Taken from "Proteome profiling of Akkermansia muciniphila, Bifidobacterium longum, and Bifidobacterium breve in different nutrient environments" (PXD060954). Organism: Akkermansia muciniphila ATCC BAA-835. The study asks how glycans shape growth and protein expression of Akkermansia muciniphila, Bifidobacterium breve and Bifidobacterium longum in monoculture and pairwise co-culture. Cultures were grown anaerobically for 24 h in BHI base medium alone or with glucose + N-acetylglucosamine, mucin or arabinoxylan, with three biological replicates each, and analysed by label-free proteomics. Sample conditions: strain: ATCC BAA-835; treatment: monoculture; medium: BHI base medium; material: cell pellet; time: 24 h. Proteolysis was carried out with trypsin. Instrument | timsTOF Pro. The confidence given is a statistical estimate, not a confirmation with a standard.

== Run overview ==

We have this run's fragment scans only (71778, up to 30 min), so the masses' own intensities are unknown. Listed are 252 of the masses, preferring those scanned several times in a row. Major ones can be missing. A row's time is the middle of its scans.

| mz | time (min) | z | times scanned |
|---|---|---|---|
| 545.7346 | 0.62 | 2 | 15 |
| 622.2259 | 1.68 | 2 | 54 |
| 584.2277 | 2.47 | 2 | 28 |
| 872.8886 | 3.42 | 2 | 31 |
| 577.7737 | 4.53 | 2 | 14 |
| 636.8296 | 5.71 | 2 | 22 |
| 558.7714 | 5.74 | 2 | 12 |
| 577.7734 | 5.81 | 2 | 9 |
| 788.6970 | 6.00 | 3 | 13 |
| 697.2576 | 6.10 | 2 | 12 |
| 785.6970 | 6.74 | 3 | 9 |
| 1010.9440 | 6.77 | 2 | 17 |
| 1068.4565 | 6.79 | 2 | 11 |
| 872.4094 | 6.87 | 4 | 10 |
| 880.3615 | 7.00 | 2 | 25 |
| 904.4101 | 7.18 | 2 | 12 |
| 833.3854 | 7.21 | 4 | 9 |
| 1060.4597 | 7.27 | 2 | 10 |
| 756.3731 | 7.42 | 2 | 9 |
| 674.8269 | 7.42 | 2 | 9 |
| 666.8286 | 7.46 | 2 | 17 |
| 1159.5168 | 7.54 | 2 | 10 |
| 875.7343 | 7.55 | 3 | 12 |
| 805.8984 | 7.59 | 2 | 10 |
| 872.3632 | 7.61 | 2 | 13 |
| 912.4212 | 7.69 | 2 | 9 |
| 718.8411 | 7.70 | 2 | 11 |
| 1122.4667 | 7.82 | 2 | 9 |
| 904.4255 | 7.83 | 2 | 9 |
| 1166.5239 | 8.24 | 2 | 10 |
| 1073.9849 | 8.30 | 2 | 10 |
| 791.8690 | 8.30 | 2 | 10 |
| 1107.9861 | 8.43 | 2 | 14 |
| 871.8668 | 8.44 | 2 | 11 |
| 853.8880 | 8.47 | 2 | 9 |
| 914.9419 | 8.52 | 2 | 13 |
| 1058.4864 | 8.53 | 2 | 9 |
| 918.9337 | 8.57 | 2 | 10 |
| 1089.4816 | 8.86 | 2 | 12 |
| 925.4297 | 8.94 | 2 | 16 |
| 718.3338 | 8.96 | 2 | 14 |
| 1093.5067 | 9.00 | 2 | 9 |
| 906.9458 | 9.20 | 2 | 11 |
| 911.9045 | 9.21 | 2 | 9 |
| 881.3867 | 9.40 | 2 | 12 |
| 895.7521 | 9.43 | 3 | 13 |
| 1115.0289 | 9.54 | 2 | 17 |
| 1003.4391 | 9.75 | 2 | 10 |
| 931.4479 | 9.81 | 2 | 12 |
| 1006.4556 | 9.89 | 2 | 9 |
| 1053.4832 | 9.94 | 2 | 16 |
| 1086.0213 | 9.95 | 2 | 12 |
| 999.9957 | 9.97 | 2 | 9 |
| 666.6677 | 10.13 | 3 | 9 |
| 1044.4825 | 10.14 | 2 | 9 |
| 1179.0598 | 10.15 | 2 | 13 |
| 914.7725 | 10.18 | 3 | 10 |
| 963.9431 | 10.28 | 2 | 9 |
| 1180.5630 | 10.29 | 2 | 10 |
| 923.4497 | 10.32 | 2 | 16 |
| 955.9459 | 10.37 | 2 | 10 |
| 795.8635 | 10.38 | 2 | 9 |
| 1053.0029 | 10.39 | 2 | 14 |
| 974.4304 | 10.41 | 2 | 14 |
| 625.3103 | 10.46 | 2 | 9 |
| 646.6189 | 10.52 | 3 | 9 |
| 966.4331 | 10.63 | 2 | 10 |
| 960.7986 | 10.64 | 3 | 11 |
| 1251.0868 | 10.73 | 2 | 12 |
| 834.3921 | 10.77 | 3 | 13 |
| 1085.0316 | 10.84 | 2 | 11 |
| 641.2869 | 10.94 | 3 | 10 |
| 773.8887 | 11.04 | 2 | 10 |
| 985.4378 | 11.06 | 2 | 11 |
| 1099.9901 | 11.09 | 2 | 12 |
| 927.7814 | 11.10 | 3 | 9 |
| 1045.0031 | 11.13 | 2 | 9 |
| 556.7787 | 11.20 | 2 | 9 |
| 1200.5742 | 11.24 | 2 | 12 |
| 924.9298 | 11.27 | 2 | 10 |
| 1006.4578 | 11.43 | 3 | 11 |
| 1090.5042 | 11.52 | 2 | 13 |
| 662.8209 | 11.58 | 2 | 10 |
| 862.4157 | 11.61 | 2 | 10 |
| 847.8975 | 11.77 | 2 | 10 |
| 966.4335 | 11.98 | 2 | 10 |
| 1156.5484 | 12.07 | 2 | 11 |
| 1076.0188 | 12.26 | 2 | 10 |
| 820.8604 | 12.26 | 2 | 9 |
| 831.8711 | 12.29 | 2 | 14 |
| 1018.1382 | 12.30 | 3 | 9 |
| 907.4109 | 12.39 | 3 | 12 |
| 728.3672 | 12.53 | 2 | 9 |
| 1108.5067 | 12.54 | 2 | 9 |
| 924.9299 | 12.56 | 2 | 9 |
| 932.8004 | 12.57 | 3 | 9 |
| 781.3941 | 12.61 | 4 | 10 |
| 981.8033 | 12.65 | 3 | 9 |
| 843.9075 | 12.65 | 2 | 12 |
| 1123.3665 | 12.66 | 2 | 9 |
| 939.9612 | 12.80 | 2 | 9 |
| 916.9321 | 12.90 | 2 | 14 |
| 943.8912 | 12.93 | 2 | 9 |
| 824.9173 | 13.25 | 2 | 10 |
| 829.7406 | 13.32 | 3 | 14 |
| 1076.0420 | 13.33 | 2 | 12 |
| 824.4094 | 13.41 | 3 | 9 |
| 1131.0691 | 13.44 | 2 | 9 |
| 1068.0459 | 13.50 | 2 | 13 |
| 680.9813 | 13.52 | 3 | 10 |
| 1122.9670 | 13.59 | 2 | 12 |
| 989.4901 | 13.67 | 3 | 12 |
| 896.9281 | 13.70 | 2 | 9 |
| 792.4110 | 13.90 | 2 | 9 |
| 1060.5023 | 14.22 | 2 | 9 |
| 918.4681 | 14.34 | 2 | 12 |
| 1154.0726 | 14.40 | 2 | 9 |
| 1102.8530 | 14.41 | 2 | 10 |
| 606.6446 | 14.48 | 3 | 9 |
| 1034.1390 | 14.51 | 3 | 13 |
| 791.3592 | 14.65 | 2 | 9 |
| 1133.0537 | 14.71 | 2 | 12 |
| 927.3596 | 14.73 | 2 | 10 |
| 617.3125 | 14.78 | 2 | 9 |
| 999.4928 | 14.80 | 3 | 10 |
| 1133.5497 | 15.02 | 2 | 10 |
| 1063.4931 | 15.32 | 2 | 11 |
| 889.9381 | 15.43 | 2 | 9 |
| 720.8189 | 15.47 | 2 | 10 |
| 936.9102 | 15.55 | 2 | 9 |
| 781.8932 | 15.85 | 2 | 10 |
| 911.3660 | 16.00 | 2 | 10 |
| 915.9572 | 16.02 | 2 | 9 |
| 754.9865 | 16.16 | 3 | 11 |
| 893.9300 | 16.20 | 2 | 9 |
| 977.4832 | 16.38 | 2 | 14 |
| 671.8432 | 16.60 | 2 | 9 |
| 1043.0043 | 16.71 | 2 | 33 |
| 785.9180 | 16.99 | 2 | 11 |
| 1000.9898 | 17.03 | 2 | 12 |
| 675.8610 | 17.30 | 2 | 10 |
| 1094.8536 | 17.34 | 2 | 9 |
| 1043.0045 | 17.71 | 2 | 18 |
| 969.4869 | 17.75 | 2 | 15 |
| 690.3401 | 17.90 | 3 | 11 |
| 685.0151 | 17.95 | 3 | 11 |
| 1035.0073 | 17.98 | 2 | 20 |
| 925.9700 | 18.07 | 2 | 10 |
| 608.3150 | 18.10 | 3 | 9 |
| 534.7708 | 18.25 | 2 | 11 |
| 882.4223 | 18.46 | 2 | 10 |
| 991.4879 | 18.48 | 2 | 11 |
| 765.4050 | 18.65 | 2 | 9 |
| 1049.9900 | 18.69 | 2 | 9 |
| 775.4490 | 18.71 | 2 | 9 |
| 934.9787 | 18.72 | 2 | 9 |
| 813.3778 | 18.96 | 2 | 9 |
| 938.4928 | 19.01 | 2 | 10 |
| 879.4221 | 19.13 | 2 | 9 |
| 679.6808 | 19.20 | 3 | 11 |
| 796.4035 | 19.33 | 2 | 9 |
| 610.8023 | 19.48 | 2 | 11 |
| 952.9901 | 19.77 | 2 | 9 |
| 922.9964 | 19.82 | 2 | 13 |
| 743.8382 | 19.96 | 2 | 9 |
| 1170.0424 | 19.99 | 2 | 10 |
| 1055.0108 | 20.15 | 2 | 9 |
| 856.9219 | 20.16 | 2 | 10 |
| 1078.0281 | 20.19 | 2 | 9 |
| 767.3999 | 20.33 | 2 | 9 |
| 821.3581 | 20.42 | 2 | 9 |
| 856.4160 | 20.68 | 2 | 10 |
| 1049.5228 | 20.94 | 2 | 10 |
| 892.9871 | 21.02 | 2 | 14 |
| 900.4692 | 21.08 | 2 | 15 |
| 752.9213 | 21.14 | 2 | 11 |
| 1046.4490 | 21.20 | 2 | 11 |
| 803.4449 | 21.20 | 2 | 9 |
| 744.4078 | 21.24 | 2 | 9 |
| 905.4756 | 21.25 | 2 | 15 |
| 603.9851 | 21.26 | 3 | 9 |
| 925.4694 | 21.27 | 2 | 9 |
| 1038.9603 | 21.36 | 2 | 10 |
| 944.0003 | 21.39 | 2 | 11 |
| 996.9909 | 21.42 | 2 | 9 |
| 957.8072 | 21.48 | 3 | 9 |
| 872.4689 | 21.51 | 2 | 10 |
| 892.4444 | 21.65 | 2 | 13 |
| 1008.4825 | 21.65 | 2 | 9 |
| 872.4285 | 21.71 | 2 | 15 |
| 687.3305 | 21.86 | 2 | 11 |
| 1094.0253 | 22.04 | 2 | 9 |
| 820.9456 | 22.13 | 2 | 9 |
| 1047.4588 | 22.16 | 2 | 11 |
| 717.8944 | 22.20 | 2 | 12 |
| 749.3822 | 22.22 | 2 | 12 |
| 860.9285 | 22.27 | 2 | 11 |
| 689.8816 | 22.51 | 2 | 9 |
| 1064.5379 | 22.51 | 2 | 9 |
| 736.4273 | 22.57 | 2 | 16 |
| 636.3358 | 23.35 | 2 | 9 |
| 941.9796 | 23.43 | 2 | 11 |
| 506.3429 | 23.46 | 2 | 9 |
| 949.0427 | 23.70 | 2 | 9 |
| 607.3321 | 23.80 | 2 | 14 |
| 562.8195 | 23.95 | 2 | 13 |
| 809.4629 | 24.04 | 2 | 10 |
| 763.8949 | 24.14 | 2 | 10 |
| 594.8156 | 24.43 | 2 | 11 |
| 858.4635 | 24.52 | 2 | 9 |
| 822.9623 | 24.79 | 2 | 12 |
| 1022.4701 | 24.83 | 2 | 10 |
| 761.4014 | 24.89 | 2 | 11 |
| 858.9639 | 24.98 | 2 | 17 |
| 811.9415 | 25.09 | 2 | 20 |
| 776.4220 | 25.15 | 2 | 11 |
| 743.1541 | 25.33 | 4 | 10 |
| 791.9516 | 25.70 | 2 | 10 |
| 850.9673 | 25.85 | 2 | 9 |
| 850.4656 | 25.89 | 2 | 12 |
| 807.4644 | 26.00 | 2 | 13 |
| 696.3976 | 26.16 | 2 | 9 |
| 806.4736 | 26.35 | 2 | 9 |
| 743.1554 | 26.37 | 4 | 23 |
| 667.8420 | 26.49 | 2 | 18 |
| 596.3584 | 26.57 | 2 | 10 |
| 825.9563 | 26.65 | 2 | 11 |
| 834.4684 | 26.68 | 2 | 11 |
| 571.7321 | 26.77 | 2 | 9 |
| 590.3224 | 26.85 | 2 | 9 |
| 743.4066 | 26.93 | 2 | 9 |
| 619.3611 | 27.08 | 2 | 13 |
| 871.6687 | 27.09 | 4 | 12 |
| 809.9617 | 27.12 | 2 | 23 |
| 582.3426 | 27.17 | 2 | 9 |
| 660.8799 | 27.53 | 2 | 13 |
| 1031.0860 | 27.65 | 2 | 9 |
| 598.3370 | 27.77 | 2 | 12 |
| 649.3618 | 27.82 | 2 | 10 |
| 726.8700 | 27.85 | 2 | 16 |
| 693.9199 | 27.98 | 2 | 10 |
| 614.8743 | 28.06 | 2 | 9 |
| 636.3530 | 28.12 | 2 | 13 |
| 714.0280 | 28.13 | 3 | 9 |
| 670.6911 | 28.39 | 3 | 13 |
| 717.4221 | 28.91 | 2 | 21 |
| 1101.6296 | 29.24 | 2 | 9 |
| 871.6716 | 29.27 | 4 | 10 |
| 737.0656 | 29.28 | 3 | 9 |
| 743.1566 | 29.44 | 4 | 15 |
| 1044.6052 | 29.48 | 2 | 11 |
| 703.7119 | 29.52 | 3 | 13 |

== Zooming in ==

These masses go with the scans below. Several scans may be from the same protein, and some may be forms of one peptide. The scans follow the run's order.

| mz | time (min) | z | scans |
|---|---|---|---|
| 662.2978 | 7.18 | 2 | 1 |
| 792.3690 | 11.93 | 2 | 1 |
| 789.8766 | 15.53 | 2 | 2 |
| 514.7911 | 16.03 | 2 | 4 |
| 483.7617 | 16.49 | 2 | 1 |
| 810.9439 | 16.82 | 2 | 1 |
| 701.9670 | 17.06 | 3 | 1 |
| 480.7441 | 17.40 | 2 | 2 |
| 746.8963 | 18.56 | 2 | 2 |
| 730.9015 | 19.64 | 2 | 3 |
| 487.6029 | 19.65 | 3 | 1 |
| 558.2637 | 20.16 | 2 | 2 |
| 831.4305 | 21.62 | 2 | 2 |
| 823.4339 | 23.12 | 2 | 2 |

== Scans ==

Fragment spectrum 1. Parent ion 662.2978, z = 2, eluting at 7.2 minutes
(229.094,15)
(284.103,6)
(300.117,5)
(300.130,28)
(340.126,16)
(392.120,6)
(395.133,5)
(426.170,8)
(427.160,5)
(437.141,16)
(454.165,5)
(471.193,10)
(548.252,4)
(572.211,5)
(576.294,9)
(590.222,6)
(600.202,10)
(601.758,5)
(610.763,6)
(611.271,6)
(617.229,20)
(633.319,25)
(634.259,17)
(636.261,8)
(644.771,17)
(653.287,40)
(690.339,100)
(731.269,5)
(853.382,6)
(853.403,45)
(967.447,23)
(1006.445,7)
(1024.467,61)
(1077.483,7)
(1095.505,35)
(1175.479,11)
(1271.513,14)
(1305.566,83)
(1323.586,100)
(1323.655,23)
Peak assignments: b2 (229.094), b3 (300.130), b4-NH3 (340.126), b5-NH3 (454.165), b5 (471.193), y11(2+) (548.252), y5 (576.294), b6-NH3 (617.229), y6 (633.319), b6 (634.259), prec-H2O(2+) (653.287), y7 (690.339), b8-NH3 (731.269), y8 (853.403), y9 (967.447), y10 (1024.467), y11-H2O (1077.483), y11 (1095.505), prec (1323.586)
Candidate sequences:
- NNAGNYGGNDTVK	very high

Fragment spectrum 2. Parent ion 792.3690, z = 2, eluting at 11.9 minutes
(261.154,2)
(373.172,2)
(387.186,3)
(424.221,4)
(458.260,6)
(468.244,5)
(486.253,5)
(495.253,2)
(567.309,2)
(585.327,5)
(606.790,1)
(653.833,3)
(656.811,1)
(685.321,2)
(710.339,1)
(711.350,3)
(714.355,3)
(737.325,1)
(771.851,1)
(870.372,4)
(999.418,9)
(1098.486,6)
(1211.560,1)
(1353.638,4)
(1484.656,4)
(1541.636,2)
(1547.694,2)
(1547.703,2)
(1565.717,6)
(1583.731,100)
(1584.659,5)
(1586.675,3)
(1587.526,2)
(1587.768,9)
Peak assignments: none
Candidate sequences: not identified
Part of the spectrum fits: VNGTIVEC[Carbamidomethyl]NTAYGGK, charge 2, m/z 791.88; its peaks: y3 (261.154), y4 (424.221), y5 (495.253), y8 (870.372), y9 (999.418), y10 (1098.486)

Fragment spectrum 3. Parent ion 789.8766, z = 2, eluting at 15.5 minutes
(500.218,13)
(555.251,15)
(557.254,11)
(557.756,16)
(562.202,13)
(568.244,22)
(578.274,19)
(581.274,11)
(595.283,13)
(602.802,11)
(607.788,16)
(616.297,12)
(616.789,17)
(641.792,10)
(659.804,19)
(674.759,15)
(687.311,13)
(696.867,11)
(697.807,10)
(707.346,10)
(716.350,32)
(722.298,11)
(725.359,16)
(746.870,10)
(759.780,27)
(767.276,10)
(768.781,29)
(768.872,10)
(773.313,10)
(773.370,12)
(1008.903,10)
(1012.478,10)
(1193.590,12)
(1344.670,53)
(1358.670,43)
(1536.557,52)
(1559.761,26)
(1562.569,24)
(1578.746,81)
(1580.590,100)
Peak assignments: y5 (578.274), b11-NH3(2+) (607.788), b11(2+) (616.297), b13-H2O(2+) (707.346), b13(2+) (716.350), b7 (773.370), b12 (1344.670), y12 (1358.670), prec (1578.746)
Candidate sequences:
- GYPKPETDITELSE	high

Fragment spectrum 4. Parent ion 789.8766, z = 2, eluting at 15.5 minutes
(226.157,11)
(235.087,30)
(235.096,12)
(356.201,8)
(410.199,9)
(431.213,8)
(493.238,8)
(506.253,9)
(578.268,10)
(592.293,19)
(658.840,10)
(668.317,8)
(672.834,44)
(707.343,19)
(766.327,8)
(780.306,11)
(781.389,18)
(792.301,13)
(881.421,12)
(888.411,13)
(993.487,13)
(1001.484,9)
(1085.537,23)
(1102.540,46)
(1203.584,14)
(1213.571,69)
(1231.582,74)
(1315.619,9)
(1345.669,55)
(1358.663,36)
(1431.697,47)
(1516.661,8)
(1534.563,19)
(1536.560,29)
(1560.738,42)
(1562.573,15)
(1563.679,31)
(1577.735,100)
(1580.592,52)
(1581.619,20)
Peak assignments: y2 (235.096), internal-TDIT (431.213), y5 (578.268), b12(2+) (672.834), b13-H2O(2+) (707.343), b8 (888.411), b9 (1001.484), b10 (1102.540), a11 (1203.584), b11-H2O (1213.571), b11 (1231.582), y12 (1358.663), b13 (1431.697)
Candidate sequences:
- GYPKPETDITELSE	very high

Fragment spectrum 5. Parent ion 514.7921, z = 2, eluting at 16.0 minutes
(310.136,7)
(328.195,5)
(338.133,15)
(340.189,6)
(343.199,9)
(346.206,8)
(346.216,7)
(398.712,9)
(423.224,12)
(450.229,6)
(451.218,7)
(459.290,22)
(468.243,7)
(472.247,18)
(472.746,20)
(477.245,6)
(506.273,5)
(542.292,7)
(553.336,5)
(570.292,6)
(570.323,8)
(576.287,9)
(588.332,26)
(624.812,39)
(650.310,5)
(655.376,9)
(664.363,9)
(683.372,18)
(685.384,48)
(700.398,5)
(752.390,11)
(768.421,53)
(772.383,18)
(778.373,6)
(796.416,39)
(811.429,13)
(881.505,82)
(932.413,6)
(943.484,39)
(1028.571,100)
Peak assignments: none
Candidate sequences: no confident match

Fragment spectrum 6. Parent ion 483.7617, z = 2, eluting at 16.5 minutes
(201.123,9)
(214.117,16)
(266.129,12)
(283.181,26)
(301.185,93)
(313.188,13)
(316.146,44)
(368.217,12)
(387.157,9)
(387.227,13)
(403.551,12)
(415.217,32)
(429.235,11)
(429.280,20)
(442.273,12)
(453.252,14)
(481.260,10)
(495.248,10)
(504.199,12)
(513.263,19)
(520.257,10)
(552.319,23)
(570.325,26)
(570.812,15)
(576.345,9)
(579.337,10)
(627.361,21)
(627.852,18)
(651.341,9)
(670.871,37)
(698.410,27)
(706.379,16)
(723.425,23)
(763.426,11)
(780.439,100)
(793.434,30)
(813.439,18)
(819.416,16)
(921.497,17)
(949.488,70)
Peak assignments: y3 (301.185), y4 (429.280), y5 (576.345), y6-NH3 (706.379), y6 (723.425), y7 (780.439)
Candidate sequences:
- WGFFKPGK	very high

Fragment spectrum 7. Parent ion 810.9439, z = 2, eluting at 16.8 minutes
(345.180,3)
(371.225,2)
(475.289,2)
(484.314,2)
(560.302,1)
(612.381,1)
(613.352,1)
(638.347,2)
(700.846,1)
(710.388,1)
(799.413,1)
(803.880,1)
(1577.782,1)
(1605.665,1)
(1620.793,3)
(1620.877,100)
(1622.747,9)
Peak assignments: y3-NH3 (345.180), b3 (371.225), y4 (475.289), b4 (484.314), b5 (613.352), y5 (638.347), b7 (799.413), prec (1620.877)
Candidate sequences:
- KEIIEGEIAYLQSK	high

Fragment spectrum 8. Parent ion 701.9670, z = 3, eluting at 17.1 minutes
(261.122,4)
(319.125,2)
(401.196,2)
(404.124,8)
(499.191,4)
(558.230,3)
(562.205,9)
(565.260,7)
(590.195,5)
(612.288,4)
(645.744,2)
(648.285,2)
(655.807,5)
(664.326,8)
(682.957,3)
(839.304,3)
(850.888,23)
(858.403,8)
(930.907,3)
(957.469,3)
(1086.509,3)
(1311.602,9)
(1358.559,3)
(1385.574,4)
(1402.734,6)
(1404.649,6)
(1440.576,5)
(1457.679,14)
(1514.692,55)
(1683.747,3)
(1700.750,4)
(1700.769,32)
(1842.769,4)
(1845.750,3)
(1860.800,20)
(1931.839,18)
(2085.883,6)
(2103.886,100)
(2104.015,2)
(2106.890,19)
Peak assignments: y6(2+) (401.196), b4 (404.124), a5 (562.205), y4 (565.260), b5 (590.195), y10(2+) (612.288), y11(2+) (655.807), y5 (664.326), y17(3+) (682.957), y14(2+) (850.888), y7 (858.403), y15(2+) (930.907), y8 (957.469), y9 (1086.509), b13 (1440.576), y12 (1457.679), y13 (1514.692), y14-NH3 (1683.747), y14 (1700.769), y15-H2O (1842.769), y15 (1860.800), y16 (1931.839), prec (2103.886)
Candidate sequences:
- GDAC[Carbamidomethyl]WGFSHEVGHVMQMR	very high

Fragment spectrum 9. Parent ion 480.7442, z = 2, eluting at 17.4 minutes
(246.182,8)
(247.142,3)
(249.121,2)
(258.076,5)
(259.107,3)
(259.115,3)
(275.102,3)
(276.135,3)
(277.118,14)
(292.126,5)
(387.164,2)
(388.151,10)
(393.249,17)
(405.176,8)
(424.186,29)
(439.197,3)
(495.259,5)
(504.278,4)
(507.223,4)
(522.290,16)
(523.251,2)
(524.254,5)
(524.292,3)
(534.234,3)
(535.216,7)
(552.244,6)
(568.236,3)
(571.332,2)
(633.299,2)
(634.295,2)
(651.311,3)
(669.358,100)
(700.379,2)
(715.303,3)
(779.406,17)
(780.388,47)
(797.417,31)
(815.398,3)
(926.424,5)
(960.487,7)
Peak assignments: y2 (246.182), internal-FV (247.142), internal-FE-CO (249.121), internal-FE-H2O (259.107), b2-NH3 (275.102), internal-QF (276.135), internal-FE (277.118), b2 (292.126), internal-QFE-H2O (387.164), y3 (393.249), internal-QFE (405.176), internal-FEF (424.186), b3 (439.197), y4-H2O (504.278), y4 (522.290), internal-FEFV (523.251), internal-QFEF (552.244), b4 (568.236), y5 (669.358), b5 (715.303), y6-H2O (779.406), y6-NH3 (780.388), y6 (797.417)
Candidate sequences:
- YQFEFVK	very high

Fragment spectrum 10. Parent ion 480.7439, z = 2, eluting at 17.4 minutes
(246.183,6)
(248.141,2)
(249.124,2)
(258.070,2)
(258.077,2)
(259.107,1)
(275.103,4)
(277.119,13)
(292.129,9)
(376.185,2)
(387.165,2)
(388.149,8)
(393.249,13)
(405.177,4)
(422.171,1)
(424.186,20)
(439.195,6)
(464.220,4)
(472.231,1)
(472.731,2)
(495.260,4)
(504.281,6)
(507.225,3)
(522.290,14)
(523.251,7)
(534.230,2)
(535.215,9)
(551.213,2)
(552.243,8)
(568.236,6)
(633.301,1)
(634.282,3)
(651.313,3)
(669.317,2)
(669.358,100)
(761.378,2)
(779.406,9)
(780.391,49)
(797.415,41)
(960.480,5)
Same precursor as scan 9 and at about the same time. Shared peaks include that scan's b2, b3, b4, y2, y3, y4, y5 and y6.
Peak assignments: y2 (246.183), internal-FE-CO (249.124), internal-FE-H2O (259.107), b2-NH3 (275.103), internal-FE (277.119), b2 (292.129), internal-EFV (376.185), internal-QFE-H2O (387.165), y3 (393.249), internal-QFE (405.177), b3-NH3 (422.171), internal-FEF (424.186), b3 (439.195), prec-NH3(2+) (472.231), y4-H2O (504.281), y4 (522.290), internal-FEFV (523.251), b4-NH3 (551.213), internal-QFEF (552.243), b4 (568.236), y5 (669.358), y6-H2O (779.406), y6-NH3 (780.391), y6 (797.415), prec (960.480)
Candidate sequences:
- YQFEFVK	very high

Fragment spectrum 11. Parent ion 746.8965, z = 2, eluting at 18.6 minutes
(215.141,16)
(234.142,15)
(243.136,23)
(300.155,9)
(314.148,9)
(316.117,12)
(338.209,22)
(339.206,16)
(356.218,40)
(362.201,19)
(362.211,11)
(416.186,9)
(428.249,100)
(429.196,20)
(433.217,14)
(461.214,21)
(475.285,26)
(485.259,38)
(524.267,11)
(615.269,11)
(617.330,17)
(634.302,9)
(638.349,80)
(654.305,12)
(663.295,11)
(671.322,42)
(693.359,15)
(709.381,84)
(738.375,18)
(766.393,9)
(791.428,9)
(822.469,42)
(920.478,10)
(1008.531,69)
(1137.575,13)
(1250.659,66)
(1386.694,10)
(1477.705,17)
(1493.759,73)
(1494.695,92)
Against scan 7, the neutral mass is about 128.09 Da lighter. The peaks in common include scan 7's y4 and y5. Shifted by that mass: that scan's b3 to 243.136 (b2 here), b4 to 356.218 (b3 here), b5 to 485.259 (b4 here), b7 to 671.322 (b6 here).
Peak assignments: a2 (215.141), y2 (234.142), b2 (243.136), internal-IEG (300.155), b3-H2O (338.209), b3 (356.218), y3 (362.201), internal-IEGE (429.196), y4 (475.285), b4 (485.259), b5-H2O (524.267), y5 (638.349), b6 (671.322), y6 (709.381), prec-NH3(2+) (738.375), b7-H2O (766.393), y7 (822.469), y9 (1008.531), y10 (1137.575), y11 (1250.659)
Candidate sequences:
- EIIEGEIAYLQSK	very high

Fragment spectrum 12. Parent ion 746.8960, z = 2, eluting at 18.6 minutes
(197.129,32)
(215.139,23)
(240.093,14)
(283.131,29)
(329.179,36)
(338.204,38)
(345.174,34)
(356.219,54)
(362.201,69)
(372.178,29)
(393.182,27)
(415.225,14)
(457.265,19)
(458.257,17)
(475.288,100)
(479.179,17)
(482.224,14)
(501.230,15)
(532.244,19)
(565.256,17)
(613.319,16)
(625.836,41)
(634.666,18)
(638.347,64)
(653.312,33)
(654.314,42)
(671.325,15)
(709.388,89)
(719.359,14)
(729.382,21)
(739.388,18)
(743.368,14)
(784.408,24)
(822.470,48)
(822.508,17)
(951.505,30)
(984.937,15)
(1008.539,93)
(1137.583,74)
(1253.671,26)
The same precursor as scan 11 and at about the same time. Recurring here: that scan's b6, y3, y4, y5, y6, y7, y9 and y10.
Peak assignments: a2 (215.139), internal-LQS (329.179), b3-H2O (338.204), y3-NH3 (345.174), b3 (356.219), y3 (362.201), y4-NH3 (458.257), y4 (475.288), y11(2+) (625.836), y5 (638.347), b6-H2O (653.312), b6 (671.325), y6 (709.388), b7 (784.408), y7 (822.470), y8 (951.505), y9 (1008.539), y10 (1137.583)
Candidate sequences:
- EIIEGEIAYLQSK	very high

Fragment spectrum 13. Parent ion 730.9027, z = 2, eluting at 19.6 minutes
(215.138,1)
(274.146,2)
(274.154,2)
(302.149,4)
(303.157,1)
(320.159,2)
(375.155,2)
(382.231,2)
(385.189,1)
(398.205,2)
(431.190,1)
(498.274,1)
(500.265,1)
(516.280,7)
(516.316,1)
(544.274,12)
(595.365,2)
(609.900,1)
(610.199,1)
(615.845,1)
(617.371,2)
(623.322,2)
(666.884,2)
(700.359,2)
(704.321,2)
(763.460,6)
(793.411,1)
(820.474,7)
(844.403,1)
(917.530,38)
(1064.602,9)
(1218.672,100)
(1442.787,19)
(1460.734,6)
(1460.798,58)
Peak assignments: a2 (215.138), internal-PGF (302.149), y7(2+) (382.231), a5 (516.280), b5 (544.274), y5 (595.365), b6-H2O (623.322), y7 (763.460), y8 (820.474), y9 (917.530), y10 (1064.602), y12 (1218.672), prec (1460.798)
Candidate sequences:
- ELPGFPGPAGLIHR	high

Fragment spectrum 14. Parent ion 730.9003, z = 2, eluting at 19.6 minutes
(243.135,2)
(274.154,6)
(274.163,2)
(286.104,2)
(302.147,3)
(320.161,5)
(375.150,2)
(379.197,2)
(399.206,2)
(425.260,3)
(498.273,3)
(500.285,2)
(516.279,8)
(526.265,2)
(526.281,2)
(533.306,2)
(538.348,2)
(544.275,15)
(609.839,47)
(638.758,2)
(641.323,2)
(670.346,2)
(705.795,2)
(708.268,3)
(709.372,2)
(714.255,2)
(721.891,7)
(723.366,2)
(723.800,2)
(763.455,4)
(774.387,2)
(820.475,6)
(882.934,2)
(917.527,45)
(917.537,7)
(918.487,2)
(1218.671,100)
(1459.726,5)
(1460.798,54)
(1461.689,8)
Same precursor as scan 13 and at about the same time. The peaks in common include that scan's b5, y7, y8, y9 and y12.
Peak assignments: b2 (243.135), internal-PGF (302.147), b4-H2O (379.197), y3 (425.260), a5 (516.279), b5-H2O (526.265), y4 (538.348), b5 (544.275), y12(2+) (609.839), b6 (641.323), prec-H2O(2+) (721.891), y7 (763.455), y8 (820.475), y9 (917.527), y12 (1218.671), prec (1460.798)
Candidate sequences:
- ELPGFPGPAGLIHR	high

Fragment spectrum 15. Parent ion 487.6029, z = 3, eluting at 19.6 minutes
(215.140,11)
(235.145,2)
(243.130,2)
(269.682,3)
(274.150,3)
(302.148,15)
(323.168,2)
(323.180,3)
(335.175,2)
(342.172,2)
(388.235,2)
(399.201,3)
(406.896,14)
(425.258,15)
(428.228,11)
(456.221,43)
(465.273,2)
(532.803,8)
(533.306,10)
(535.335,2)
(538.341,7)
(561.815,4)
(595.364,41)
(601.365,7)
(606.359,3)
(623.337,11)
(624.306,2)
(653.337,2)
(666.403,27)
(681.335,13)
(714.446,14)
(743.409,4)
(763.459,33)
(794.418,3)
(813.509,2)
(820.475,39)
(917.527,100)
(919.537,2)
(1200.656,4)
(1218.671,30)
Same neutral mass as scan 14, in a different charge state and at about the same time. The peaks in common include that scan's b2, y3, y4, y7, y8, y9 and y12.
Peak assignments: a2 (215.140), b2 (243.130), y4(2+) (269.682), internal-PGF (302.148), internal-PGPA (323.168), internal-PGFP (399.201), y12(3+) (406.896), y3 (425.258), internal-PGFPG (456.221), y10(2+) (532.803), y10(2+) M+1 (533.306), y4 (538.341), y5 (595.364), y6 (666.403), y7 (763.459), y8 (820.475), y9 (917.527), y12 (1218.671)
Candidate sequences:
- ELPGFPGPAGLIHR	very high

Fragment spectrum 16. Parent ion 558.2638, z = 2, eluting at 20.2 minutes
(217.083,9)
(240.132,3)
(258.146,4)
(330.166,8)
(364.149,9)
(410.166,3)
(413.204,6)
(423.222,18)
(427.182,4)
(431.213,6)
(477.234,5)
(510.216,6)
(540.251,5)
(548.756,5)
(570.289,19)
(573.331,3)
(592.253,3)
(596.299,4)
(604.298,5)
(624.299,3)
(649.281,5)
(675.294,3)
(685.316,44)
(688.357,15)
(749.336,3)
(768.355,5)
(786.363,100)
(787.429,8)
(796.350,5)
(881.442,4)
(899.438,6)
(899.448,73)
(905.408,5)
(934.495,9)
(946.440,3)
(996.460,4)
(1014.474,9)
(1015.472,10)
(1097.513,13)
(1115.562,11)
Peak assignments: b2 (217.083), y2-H2O (258.146), b3 (330.166), internal-TDF (364.149), b4-H2O (413.204), y3 (423.222), b4 (431.213), internal-LTDF (477.234), y4 (570.289), b6-H2O (675.294), y5 (685.316), y6-H2O (768.355), y6 (786.363), y7-H2O (881.442), y7 (899.448), y8-H2O (996.460), y8 (1014.474), y8 M+1 (1015.472)
Candidate sequences:
- TDLTDFFEK	very high

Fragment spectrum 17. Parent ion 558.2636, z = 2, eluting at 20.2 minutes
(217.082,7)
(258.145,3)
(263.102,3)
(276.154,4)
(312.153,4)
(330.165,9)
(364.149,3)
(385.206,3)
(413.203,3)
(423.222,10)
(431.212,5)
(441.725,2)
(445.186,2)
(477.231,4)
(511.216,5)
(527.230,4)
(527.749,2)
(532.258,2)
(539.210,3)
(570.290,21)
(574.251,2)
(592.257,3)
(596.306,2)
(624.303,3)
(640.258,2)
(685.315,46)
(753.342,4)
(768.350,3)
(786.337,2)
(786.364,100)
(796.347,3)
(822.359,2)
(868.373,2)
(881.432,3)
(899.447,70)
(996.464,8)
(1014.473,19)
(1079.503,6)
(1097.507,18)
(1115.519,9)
Same precursor as scan 16 and at about the same time. Shared peaks include scan 16's b3, b4, y3, y4, y5, y6, y7 and y8.
Peak assignments: b2 (217.082), y2-H2O (258.145), internal-DF (263.102), y2 (276.154), b3-H2O (312.153), b3 (330.165), internal-TDF (364.149), b4-H2O (413.203), y3 (423.222), b4 (431.212), internal-LTDF (477.231), internal-TDFF (511.216), internal-DFFE (539.210), y4 (570.290), y5 (685.315), y6-H2O (768.350), y6 (786.364), b7-H2O (822.359), y7-H2O (881.432), y7 (899.447), y8-H2O (996.464), y8 (1014.473), prec (1115.519)
Candidate sequences:
- TDLTDFFEK	very high

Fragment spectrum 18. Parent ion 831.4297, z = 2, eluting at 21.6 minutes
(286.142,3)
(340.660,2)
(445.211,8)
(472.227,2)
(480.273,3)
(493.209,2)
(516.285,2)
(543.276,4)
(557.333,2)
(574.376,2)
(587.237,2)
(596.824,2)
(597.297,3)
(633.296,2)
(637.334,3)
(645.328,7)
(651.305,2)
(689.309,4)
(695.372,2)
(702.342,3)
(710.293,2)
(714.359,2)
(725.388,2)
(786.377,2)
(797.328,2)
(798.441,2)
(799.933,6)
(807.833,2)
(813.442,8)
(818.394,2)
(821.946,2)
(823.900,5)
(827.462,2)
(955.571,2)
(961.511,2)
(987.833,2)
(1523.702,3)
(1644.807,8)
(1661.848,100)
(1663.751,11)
Peak assignments: b4 (445.211), b6 (645.328), b7 (702.342), y7 (813.442), prec (1661.848)
Candidate sequences:
- TPM[Oxidation]VVTGFEAPDLLR	high

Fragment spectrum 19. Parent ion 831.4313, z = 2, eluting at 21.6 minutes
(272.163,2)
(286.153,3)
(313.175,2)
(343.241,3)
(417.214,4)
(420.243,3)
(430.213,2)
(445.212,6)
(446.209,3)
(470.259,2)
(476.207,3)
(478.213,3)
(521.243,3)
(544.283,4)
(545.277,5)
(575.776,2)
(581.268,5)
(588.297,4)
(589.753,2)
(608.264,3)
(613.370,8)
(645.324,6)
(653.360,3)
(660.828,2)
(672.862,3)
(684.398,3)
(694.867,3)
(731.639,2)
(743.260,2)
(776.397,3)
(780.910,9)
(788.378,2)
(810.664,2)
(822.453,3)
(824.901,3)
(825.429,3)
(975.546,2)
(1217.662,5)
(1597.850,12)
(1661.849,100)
Peak assignments: b4 (445.212), b5 (544.283), y5 (613.370), b6 (645.324), y6 (684.398), y14(2+) (780.910), y11 (1217.662), prec (1661.849)
Candidate sequences:
- TPM[Oxidation]VVTGFEAPDLLR	high

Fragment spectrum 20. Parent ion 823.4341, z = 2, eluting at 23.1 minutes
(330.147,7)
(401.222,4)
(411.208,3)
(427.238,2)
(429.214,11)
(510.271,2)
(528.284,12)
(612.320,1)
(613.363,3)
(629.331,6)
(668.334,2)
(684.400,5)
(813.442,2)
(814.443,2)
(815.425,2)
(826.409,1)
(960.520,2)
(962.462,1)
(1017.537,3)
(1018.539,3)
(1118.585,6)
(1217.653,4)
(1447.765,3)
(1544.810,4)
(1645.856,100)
Relative to scan 18, the neutral mass is about 15.99 Da lighter. Recurring here: that scan's y7. Moved by the same mass: scan 18's b4 to 429.214, b6 to 629.331.
Peak assignments: b3 (330.147), a4 (401.222), b4-H2O (411.208), internal-PMVV (427.238), b4 (429.214), b5-H2O (510.271), b5 (528.284), y5 (613.363), b6 (629.331), b7-H2O (668.334), y6 (684.400), y7 (813.442), y7 M+1 (814.443), y8 (960.520), b9 (962.462), y9 (1017.537), y9 M+1 (1018.539), y10 (1118.585), y11 (1217.653), y13 (1447.765), y14 (1544.810), prec (1645.856)
Candidate sequences:
- TPMVVTGFEAPDLLR	very high

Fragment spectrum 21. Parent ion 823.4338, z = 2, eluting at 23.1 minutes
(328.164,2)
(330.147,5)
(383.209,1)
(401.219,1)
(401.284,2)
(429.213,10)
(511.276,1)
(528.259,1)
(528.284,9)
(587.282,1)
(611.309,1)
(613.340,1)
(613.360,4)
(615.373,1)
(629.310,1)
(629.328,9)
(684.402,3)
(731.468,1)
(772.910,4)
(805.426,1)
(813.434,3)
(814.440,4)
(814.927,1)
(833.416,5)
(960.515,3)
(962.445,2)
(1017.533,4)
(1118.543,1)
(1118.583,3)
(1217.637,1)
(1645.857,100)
Same precursor as scan 20 and at about the same time. The peaks in common include scan 20's b9, y5, y6, y7, y8, y9, y10 and y11.
Peak assignments: b3 (330.147), a4 (401.219), y3 (401.284), b4 (429.213), b5 (528.284), b6-H2O (611.309), y5 (613.360), b6 (629.328), y6 (684.402), y14(2+) (772.910), a8 (805.426), y7 (813.434), prec-H2O(2+) (814.440), prec-NH3(2+) (814.927), b8 (833.416), y8 (960.515), b9 (962.445), y9 (1017.533), y10 (1118.583), y11 (1217.637), prec (1645.857)
Candidate sequences:
- TPMVVTGFEAPDLLR	very high

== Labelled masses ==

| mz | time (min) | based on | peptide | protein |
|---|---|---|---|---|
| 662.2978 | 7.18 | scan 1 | NNAGNYGGNDTVK | Peptidase M60 domain-containing protein (B2UPI7) |
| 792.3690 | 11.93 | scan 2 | unassigned | - |
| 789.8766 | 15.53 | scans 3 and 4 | GYPKPETDITELSE | Peptidase M60 domain-containing protein (B2UPI7) |
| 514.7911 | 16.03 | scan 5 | unassigned | - |
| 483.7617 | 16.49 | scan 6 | WGFFKPGK | Peptidase M60 domain-containing protein (B2UPI7) |
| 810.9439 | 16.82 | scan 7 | KEIIEGEIAYLQSK | Peptidase M60 domain-containing protein (B2UPI7) |
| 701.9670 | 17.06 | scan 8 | GDAC[Carbamidomethyl]WGFSHEVGHVMQMR | Peptidase M60 domain-containing protein (B2UPI7) |
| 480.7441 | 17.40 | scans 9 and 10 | YQFEFVK | Peptidase M60 domain-containing protein (B2UPI7) |
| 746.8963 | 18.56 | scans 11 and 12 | EIIEGEIAYLQSK | Peptidase M60 domain-containing protein (B2UPI7) |
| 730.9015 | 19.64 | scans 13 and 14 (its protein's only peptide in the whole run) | ELPGFPGPAGLIHR | Uncharacterized protein (B2UR06) (rests on one peptide) |
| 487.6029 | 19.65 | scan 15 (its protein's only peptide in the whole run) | ELPGFPGPAGLIHR | Uncharacterized protein (B2UR06) (rests on one peptide) |
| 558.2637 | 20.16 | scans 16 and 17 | TDLTDFFEK | Peptidase M60 domain-containing protein (B2UPI7) |
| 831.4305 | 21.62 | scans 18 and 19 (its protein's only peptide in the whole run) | TPM[Oxidation]VVTGFEAPDLLR | Hydrogenase expression/formation protein HypD (B2UKV2) (rests on one peptide) |
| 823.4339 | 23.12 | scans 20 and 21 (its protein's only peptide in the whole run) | TPMVVTGFEAPDLLR | Hydrogenase expression/formation protein HypD (B2UKV2) (rests on one peptide) |

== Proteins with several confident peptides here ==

- Scans 1, 3, 4, 6, 7, 8, 9, 10, 11, 12, 16 and 17: 8 peptides of Peptidase M60 domain-containing protein (Amuc_0627, B2UPI7). These scans cover residues 317-334, 374-387, 421-440, 448-464 and 493-506 of its 506 residues.